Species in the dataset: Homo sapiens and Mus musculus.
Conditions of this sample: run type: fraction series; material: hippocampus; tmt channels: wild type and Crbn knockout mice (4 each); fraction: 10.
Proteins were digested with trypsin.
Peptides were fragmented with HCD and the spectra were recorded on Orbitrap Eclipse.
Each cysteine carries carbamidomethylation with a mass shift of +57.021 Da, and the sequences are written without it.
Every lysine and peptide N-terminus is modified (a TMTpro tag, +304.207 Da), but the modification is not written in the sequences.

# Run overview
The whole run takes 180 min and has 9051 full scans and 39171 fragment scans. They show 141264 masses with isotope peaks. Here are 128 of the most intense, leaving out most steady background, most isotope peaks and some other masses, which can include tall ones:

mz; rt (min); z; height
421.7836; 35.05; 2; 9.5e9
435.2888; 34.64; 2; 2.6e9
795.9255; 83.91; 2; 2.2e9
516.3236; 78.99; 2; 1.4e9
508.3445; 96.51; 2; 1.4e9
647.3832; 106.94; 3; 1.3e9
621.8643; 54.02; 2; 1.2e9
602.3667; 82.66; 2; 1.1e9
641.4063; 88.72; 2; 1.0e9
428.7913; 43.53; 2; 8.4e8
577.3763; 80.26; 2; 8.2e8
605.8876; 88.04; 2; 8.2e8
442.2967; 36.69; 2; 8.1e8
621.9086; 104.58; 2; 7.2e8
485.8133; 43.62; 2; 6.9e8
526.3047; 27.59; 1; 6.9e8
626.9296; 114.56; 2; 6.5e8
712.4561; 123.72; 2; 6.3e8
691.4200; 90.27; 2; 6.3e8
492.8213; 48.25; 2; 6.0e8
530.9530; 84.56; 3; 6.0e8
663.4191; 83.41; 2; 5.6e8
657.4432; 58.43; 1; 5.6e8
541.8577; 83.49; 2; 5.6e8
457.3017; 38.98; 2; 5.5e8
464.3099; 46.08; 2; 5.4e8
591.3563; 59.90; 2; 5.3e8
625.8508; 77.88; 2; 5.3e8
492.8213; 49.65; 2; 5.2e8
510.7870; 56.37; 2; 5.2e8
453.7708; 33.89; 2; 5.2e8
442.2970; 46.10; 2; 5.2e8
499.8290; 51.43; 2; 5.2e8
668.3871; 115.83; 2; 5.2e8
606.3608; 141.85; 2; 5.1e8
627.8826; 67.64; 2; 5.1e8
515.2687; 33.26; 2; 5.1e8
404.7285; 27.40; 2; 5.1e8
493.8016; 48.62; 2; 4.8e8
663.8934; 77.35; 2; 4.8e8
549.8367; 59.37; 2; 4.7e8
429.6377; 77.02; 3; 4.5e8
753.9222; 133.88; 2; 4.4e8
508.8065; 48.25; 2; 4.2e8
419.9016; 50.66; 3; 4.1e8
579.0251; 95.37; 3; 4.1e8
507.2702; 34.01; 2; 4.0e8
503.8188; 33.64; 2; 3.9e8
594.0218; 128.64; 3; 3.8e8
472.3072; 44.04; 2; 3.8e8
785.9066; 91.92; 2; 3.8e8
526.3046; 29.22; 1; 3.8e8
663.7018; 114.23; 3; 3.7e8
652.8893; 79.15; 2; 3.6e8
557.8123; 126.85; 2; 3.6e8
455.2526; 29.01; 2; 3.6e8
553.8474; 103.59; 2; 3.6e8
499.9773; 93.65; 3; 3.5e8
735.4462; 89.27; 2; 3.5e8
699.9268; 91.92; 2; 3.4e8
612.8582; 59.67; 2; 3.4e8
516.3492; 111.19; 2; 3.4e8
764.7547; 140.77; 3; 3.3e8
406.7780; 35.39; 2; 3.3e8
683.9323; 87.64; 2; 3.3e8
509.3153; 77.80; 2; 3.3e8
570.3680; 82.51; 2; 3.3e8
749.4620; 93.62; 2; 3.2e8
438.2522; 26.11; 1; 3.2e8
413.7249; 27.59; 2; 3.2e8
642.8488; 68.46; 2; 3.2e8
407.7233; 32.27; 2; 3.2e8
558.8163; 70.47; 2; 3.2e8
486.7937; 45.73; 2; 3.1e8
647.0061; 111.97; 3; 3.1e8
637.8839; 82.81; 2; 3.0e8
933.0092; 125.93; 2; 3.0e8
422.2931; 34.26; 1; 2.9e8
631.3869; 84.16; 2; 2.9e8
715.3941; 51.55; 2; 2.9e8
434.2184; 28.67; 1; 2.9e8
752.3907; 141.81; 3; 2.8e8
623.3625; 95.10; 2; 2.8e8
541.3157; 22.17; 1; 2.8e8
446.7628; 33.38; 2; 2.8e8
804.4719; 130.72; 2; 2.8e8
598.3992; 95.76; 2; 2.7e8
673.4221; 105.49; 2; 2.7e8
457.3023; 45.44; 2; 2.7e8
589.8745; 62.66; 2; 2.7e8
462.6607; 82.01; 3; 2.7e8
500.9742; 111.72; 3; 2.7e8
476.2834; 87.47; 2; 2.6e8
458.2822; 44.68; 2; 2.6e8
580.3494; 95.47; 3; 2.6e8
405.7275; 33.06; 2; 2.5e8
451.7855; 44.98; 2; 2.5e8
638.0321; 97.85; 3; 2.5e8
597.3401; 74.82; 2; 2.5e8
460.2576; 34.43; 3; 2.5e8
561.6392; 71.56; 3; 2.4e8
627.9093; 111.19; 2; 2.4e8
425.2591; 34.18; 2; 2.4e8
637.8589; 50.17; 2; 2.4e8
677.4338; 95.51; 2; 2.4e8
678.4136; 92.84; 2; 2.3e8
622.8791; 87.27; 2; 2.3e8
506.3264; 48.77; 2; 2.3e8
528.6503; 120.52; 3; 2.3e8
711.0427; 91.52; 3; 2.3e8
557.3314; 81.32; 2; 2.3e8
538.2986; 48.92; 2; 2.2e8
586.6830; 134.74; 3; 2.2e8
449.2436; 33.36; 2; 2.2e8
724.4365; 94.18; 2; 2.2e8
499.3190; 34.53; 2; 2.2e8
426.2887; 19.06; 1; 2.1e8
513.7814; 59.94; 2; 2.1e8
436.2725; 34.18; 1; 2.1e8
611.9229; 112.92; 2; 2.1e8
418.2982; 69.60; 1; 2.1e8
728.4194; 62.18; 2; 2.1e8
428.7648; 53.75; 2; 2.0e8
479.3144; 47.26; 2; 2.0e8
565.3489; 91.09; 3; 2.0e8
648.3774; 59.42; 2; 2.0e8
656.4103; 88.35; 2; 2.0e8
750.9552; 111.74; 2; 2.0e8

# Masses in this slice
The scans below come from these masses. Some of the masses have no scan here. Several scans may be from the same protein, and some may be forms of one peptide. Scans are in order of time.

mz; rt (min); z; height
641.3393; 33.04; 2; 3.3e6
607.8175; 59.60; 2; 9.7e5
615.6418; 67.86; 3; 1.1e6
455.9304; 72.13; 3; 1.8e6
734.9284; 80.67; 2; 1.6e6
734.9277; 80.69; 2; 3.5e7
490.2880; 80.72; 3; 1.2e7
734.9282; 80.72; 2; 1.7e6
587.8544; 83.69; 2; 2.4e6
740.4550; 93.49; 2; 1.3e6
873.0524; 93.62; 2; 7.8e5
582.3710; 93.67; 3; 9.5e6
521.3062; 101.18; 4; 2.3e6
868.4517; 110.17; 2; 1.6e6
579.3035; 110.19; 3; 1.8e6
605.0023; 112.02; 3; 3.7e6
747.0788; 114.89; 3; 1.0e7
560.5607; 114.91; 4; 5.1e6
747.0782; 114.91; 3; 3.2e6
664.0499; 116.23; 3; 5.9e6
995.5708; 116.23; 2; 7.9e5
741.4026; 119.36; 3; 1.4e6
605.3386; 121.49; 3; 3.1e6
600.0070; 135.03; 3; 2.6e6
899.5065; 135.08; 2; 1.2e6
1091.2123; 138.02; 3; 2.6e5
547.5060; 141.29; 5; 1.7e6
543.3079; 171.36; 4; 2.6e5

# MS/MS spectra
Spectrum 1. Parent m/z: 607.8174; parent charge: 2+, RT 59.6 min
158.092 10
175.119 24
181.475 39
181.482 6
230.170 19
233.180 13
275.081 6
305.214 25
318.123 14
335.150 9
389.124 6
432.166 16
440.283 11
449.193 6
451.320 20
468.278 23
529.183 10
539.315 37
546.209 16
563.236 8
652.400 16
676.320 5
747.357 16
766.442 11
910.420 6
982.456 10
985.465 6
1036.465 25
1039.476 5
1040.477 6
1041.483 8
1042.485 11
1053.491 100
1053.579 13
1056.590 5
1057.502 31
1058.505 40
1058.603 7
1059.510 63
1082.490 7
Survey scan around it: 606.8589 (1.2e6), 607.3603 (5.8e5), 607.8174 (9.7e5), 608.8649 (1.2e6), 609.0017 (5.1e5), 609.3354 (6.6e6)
Match: YAINNCR [firm]
Assignments: 539.315 (b2), 305.214 (cleaved tag), 175.119 (y1), 468.278 (b1), 432.166 (y3-NH3), 652.400 (b3), 546.209 (y4-NH3), 747.357 (y6), 318.123 (y2-NH3), 440.283 (a1), 766.442 (b4), 158.092 (y1-NH3), 335.150 (y2), 563.236 (y4), 449.193 (y3), 389.124 (int. NNC), 676.320 (y5)

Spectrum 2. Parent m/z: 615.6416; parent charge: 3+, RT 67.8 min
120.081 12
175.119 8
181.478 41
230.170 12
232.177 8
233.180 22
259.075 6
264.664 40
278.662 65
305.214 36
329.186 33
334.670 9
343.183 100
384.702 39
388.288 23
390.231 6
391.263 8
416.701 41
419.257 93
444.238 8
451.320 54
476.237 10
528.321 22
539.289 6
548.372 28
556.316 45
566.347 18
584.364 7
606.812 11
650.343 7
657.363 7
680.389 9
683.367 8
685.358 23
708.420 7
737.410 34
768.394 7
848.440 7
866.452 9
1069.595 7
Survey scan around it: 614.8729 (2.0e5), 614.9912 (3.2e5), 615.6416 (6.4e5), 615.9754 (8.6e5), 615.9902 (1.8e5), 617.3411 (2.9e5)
Match: NHEM(+15.99)FEGNDK [firm]
Assignments: 343.183 (b3++), 419.257 (b1), 278.662 (b2++), 451.320 (y1), 556.316 (b2), 416.701 (b4++), 305.214 (cleaved tag), 737.410 (y4), 685.358 (b3), 528.321 (a2), 566.347 (y2), 120.081 (Imm-F), 866.452 (y5), 680.389 (y3), 334.670 (b3-NH3++), 391.263 (a1), 657.363 (a3), 768.394 (b4-CH4SO), 848.440 (y5-H2O), 539.289 (b2-NH3)

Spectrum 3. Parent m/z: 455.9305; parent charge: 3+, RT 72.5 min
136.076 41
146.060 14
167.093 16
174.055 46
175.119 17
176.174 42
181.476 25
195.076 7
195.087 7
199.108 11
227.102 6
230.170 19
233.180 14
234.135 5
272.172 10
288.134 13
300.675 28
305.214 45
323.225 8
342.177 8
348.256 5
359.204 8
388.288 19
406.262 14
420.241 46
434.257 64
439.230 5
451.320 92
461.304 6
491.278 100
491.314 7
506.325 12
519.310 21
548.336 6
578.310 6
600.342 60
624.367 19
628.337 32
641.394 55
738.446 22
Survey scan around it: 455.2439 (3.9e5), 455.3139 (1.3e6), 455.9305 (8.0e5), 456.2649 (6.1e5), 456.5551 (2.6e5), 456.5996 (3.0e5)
Match: unknown

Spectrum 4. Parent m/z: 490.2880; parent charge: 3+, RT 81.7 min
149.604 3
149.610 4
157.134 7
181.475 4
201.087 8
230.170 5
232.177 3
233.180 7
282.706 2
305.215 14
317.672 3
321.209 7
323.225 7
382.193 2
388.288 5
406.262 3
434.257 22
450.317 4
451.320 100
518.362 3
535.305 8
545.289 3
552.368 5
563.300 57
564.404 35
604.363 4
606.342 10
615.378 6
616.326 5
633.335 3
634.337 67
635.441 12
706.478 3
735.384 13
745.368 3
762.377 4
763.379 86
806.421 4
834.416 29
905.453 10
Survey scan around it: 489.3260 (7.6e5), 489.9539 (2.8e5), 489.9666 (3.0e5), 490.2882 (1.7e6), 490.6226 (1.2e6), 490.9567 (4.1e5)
Match: EEAEAALK [firm]
Assignments: 451.320 (y1), 763.379 (b4), 634.337 (b3), 563.300 (b2), 564.404 (y2), 834.416 (b5), 434.257 (b1), 305.215 (cleaved tag), 735.384 (a4), 635.441 (y3), 606.342 (a3), 905.453 (b6), 535.305 (a2), 201.087 (int. EA), 616.326 (b3-H2O), 806.421 (a5), 706.478 (y4), 406.262 (a1), 745.368 (b4-H2O), 545.289 (b2-H2O), 282.706 (y2++)

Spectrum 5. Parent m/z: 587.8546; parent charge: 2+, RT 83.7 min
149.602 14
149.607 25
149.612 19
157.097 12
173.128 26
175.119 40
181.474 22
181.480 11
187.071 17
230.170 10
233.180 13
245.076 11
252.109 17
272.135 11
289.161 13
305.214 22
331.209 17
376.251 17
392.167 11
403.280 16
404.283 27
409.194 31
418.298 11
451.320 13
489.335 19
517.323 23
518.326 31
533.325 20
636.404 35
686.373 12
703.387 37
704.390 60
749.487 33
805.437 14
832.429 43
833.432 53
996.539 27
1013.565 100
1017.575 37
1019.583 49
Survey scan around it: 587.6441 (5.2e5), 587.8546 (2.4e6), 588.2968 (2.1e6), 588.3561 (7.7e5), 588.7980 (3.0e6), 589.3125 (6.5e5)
Match: ALFLHNR [firm]
Assignments: 175.119 (y1), 636.404 (b3), 749.487 (b4), 409.194 (y3-NH3), 305.214 (cleaved tag), 489.335 (b2), 376.251 (b1), 289.161 (y2), 686.373 (y5), 272.135 (y2-NH3)

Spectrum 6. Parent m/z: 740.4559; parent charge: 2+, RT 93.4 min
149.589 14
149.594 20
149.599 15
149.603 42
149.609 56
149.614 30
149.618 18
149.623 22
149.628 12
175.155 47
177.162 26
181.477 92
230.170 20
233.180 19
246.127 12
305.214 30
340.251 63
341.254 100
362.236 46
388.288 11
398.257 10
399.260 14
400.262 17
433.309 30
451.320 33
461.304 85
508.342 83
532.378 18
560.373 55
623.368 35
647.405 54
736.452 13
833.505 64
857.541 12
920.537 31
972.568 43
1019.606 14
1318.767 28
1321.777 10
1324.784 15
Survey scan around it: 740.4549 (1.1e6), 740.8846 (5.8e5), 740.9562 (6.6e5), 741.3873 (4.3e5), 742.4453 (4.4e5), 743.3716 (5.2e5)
Match: GVVSPIDGK [firm]
Assignments: 461.304 (b2), 508.342 (y2), 833.505 (y5), 560.373 (b3), 647.405 (b4), 362.236 (b1), 972.568 (b7), 623.368 (y3), 451.320 (y1), 920.537 (y6), 305.214 (cleaved tag), 433.309 (a2), 532.378 (a3), 1019.606 (y7), 736.452 (y4), 857.541 (b6)

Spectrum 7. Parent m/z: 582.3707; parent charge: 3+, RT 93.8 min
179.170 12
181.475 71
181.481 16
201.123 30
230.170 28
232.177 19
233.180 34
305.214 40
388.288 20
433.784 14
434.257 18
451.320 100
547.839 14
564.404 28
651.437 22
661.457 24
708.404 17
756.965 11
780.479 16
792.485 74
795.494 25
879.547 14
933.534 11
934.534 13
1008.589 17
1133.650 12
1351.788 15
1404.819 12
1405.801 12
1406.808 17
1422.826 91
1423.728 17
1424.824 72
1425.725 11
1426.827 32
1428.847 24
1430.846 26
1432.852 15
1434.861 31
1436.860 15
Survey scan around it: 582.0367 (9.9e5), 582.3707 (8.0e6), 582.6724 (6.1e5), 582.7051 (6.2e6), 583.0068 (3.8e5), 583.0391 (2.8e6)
Match: KEVESLK [firm]
Assignments: 451.320 (y1), 305.214 (cleaved tag), 564.404 (y2), 651.437 (y3), 1008.589 (y6), 780.479 (y4), 547.839 (b4++), 879.547 (y5), 433.784 (b2++)

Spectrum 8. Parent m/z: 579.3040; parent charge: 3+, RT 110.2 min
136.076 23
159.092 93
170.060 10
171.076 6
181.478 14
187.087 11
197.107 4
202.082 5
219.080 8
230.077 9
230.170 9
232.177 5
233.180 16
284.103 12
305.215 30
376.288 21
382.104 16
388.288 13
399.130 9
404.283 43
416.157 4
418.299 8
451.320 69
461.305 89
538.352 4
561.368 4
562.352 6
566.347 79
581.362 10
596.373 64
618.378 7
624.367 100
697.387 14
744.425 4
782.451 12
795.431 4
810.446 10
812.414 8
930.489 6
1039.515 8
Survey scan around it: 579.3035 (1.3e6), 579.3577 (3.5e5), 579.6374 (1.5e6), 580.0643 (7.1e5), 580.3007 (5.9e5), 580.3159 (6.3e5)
Match: VGYWNDMDK [firm]
Assignments: 624.367 (b3), 159.092 (Imm-W), 461.305 (b2), 566.347 (y2), 451.320 (y1), 596.373 (a3), 404.283 (b1), 305.215 (cleaved tag), 136.076 (Imm-Y), 376.288 (a1), 697.387 (y3), 782.451 (a4), 810.446 (b4), 230.077 (int. ND), 812.414 (y4), 1039.515 (b6), 202.082 (int. ND-CO), 416.157 (int. WND)

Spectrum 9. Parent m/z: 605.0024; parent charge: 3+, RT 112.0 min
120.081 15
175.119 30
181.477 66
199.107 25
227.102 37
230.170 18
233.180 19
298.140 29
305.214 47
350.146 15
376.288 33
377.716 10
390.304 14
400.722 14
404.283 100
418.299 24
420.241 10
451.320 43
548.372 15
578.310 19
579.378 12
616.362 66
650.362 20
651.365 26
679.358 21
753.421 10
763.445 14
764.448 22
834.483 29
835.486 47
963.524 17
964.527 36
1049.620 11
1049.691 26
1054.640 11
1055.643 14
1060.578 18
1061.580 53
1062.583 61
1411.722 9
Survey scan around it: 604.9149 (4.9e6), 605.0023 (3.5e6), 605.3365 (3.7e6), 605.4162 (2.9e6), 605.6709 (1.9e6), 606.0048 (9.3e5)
Match: VPDHPEALSFQIR [firm]
Assignments: 404.283 (b1), 616.362 (b3), 305.214 (cleaved tag), 376.288 (a1), 175.119 (y1), 834.483 (y7), 298.140 (int. PEA), 650.362 (y5), 1060.578 (y9), 963.524 (y8), 120.081 (Imm-F), 350.146 (int. PDH), 763.445 (y6), 753.421 (b4)

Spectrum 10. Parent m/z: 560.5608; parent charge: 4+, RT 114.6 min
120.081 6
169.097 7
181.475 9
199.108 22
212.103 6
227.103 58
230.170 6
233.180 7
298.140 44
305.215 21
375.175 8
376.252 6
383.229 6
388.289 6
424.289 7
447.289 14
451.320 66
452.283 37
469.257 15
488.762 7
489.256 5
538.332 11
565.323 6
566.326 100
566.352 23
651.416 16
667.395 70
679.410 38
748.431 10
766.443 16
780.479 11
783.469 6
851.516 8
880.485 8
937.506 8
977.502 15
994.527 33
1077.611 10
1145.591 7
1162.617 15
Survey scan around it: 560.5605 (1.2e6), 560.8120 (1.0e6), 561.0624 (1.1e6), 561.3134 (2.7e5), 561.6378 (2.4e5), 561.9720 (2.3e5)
Match: FNISNGGPAPEAITDK [firm]
Assignments: 566.326 (b2), 667.395 (y3), 451.320 (y1), 227.103 (int. PE), 298.140 (int. APE), 679.410 (b3), 452.283 (b1), 994.527 (b7), 566.352 (y2), 199.108 (int. PE-CO), 305.215 (cleaved tag), 766.443 (b4), 651.416 (a3), 977.502 (b7-NH3), 1162.617 (b9), 538.332 (a2), 780.479 (y4), 748.431 (b4-H2O), 1077.611 (y7), 937.506 (b6), 880.485 (b5), 851.516 (y5), 424.289 (a1), 1145.591 (b9-NH3), 169.097 (int. PA), 212.103 (int. GGP), 120.081 (Imm-F)

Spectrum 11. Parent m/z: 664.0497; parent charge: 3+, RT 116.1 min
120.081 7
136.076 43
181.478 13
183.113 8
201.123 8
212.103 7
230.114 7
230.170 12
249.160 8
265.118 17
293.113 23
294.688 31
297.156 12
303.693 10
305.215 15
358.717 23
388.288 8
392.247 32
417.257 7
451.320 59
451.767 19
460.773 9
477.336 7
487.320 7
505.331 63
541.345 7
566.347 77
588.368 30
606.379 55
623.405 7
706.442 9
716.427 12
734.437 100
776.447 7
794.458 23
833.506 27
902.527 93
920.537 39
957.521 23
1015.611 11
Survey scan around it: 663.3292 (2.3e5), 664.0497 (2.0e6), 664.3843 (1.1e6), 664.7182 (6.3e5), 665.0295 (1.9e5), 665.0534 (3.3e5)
Match: SITQVSIYEVDK [firm]
Assignments: 734.437 (b4), 902.527 (b6-H2O), 566.347 (y2), 505.331 (b2), 451.320 (y1), 606.379 (b3), 136.076 (Imm-Y), 920.537 (b6), 392.247 (b1), 588.368 (b3-H2O), 833.506 (b5), 293.113 (int. YE), 794.458 (y4), 957.521 (y5), 265.118 (int. YE-CO), 305.215 (cleaved tag), 716.427 (b4-H2O), 1015.611 (b7-H2O), 706.442 (a4), 201.123 (int. SI), 183.113 (int. SI-H2O), 212.103 (int. TQ-H2O), 487.320 (b2-H2O), 230.114 (int. TQ), 477.336 (a2), 776.447 (y4-H2O)

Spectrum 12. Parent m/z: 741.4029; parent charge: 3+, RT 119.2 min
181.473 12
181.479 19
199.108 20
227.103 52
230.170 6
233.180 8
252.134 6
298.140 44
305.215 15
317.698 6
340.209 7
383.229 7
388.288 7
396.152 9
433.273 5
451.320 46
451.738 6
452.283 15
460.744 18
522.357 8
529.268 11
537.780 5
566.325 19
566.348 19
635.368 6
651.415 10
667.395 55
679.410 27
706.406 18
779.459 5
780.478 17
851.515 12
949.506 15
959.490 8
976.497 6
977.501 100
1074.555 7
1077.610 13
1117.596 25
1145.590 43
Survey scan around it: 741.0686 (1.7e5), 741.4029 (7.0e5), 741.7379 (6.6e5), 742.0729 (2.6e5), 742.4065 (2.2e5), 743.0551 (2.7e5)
Relative to scan 10, the neutral mass is about 17.03 Da lighter. The peaks in common include scan 10's b2, b3, y1, y2, y3, y4, y5 and y7. Moved by the same mass: scan 10's b7 to 977.501, b9 to 1145.590.
Match: FNISN(-17.03)GGPAPEAITDK [fair]
Assignments: 977.501 (b7), 667.395 (y3), 227.103 (int. PE), 451.320 (y1), 298.140 (int. ISN(-17.03)), 1145.590 (b9), 679.410 (b3), 1117.596 (a9), 199.108 (int. PE-CO), 566.348 (y2), 566.325 (b2), 780.478 (y4), 305.215 (cleaved tag), 949.506 (a7), 452.283 (b1), 1077.610 (y7), 851.515 (y5), 651.415 (a3), 959.490 (b7-H2O), 1074.555 (b8)

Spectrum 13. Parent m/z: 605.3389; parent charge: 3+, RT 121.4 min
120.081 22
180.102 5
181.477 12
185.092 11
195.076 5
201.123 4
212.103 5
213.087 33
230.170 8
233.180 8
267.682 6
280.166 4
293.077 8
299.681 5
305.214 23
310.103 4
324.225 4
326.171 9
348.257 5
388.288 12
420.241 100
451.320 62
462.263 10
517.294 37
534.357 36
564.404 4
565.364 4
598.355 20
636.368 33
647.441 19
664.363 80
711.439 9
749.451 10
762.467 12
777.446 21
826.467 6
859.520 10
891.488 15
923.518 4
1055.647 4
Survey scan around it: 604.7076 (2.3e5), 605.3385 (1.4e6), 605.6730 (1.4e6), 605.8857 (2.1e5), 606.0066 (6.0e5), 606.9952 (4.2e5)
Match: DPFLNPDLM(+15.99)K [firm]
Assignments: 420.241 (b1), 664.363 (b3), 451.320 (y1), 517.294 (b2), 534.357 (y2-CH4SO), 213.087 (int. PD), 636.368 (a3), 305.214 (cleaved tag), 120.081 (Imm-F), 777.446 (b4), 598.355 (y2), 647.441 (y3-CH4SO), 891.488 (b5), 762.467 (y4-CH4SO), 185.092 (int. PD-CO), 859.520 (y5-CH4SO), 749.451 (a4), 462.263 (y5++), 711.439 (y3), 326.171 (int. PDL), 826.467 (y4), 267.682 (y2-CH4SO++), 299.681 (y2++), 212.103 (int. NP), 923.518 (y5)

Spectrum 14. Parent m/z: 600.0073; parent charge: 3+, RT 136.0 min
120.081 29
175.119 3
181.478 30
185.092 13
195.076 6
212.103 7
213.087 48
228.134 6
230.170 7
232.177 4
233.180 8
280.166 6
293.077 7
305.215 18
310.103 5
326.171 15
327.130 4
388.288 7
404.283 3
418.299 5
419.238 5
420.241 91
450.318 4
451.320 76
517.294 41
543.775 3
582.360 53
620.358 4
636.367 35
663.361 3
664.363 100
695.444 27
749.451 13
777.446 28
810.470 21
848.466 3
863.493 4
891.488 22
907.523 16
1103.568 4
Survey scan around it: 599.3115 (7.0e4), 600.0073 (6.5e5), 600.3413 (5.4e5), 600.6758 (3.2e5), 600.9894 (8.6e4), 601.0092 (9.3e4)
Relative to scan 13, the neutral mass is about 15.99 Da lighter. Shared peaks include that scan's b1, b2, b3, b4, b5 and y1. Moved by the same mass: that scan's y2 to 582.360, y3 to 695.444, y4 to 810.470, y5 to 907.523.
Match: DPFLNPDLMK [firm]
Assignments: 664.363 (b3), 420.241 (b1), 451.320 (y1), 582.360 (y2), 213.087 (int. PD), 517.294 (b2), 636.367 (a3), 120.081 (Imm-F), 777.446 (b4), 695.444 (y3), 891.488 (b5), 810.470 (y4), 305.215 (cleaved tag), 907.523 (y5), 326.171 (int. PDL), 749.451 (a4), 185.092 (int. PD-CO), 212.103 (int. NP), 228.134 (int. LN), 863.493 (a5), 1103.568 (b7), 327.130 (int. NPD)

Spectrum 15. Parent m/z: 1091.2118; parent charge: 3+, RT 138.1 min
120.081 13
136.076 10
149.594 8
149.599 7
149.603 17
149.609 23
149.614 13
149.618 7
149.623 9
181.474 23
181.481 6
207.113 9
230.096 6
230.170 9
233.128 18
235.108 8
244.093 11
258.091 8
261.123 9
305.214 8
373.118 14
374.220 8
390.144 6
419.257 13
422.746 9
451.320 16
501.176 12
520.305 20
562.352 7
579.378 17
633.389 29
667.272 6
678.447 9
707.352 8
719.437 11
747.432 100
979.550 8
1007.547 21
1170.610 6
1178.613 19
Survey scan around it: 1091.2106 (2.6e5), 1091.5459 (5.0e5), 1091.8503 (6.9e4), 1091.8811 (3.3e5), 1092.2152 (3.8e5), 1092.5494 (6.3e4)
Match: NTLNPYYNEAFSFEVPCDQVQK [good]
Assignments: 747.432 (b4), 633.389 (b3), 1007.547 (b6), 520.305 (b2), 1178.613 (y7), 233.128 (int. PY-CO), 579.378 (y2), 451.320 (y1), 373.118 (int. PCD), 120.081 (Imm-F), 419.257 (b1), 501.176 (int. PCDQ), 719.437 (a4), 244.093 (int. NE), 136.076 (Imm-Y), 261.123 (int. PY), 678.447 (y3), 207.113 (int. FS-CO), 979.550 (a6), 235.108 (int. FS), 258.091 (int. PC), 305.214 (cleaved tag), 562.352 (y2-NH3), 1170.610 (b7), 230.096 (int. PC-CO), 667.272 (int. PYYNE)

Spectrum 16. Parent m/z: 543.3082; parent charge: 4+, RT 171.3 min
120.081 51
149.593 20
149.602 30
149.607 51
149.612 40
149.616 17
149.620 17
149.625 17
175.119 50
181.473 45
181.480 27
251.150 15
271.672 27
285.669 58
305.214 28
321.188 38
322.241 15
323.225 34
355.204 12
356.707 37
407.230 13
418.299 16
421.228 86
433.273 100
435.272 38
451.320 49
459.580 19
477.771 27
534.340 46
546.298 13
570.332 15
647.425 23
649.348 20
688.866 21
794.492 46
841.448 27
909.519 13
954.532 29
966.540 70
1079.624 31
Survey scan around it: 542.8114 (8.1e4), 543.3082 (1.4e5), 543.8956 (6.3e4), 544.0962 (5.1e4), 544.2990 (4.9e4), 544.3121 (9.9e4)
Match: QHAAELHLGDFLVFLR [firm]
Assignments: 433.273 (b1), 421.228 (b5++), 966.540 (y8), 285.669 (b2++), 120.081 (Imm-F), 175.119 (y1), 794.492 (y6), 534.340 (y4), 435.272 (y3), 321.188 (b3++), 356.707 (b4++), 1079.624 (y9), 954.532 (b6), 305.214 (cleaved tag), 477.771 (b6++), 841.448 (b5), 647.425 (y5), 688.866 (b10++), 459.580 (b10+++), 570.332 (b2), 251.150 (int. LH), 546.298 (b7++), 909.519 (y7)

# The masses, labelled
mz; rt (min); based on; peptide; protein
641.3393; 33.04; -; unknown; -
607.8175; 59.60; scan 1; YAINNCR; HERC1
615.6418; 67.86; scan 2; NHEM(+15.99)FEGNDK; Gria4
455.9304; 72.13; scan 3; unknown; -
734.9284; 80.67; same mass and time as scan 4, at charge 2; EEAEAALK; Rmdn3
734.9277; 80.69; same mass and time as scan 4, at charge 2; EEAEAALK; Rmdn3
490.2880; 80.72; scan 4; EEAEAALK; Rmdn3
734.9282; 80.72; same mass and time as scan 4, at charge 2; EEAEAALK; Rmdn3
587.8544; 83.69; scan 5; ALFLHNR; Itgav
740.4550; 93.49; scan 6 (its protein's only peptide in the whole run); GVVSPIDGK; Zfyve9 (rests on one peptide)
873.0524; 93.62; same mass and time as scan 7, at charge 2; KEVESLK; Gng13 (or a close relative)
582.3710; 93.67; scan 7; KEVESLK; Gng13 (or a close relative)
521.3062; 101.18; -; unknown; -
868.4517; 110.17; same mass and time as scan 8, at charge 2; VGYWNDMDK; Gria4
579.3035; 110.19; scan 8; VGYWNDMDK; Gria4
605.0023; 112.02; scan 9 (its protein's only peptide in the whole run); VPDHPEALSFQIR; Prex1 (rests on one peptide)
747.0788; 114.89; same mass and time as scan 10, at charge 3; FNISNGGPAPEAITDK; Pgm1
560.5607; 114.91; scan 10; FNISNGGPAPEAITDK; Pgm1
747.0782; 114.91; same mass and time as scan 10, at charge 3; FNISNGGPAPEAITDK; Pgm1
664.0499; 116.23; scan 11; SITQVSIYEVDK; Arpc1a
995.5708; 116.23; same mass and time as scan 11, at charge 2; SITQVSIYEVDK; Arpc1a
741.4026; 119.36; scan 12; FNISN(-17.03)GGPAPEAITDK (uncertain); Pgm1, if the peptide is right
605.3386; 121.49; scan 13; DPFLNPDLM(+15.99)K; Gng13
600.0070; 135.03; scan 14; DPFLNPDLMK; Gng13
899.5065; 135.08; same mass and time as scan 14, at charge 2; DPFLNPDLMK; Gng13
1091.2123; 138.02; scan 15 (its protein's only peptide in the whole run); NTLNPYYNEAFSFEVPCDQVQK; Syt5 (rests on one peptide)
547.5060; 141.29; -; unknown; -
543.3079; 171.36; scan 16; QHAAELHLGDFLVFLR; HERC1

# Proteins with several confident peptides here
- Scans 1 and 16: 2 peptides of Probable E3 ubiquitin-protein ligase HERC1 (HERC1, Q15751, Homo sapiens). These scans cover residues 1897-1912 and 4832-4838 of its 4861 residues.
- Scans 2 and 8: 2 peptides of Glutamate receptor 4 (Gria4, Q9Z2W8). These scans cover residues 387-395 and 433-442 of its 902 residues.
- Scans 7, 13 and 14: 2 peptides of Guanine nucleotide-binding protein G(I)/G(S)/G(O) subunit gamma-13 (Gng13, Q9JMF3). These scans cover residues 11-17 and 45-54 of its 67 residues. 1 of the peptides could also come from a close relative.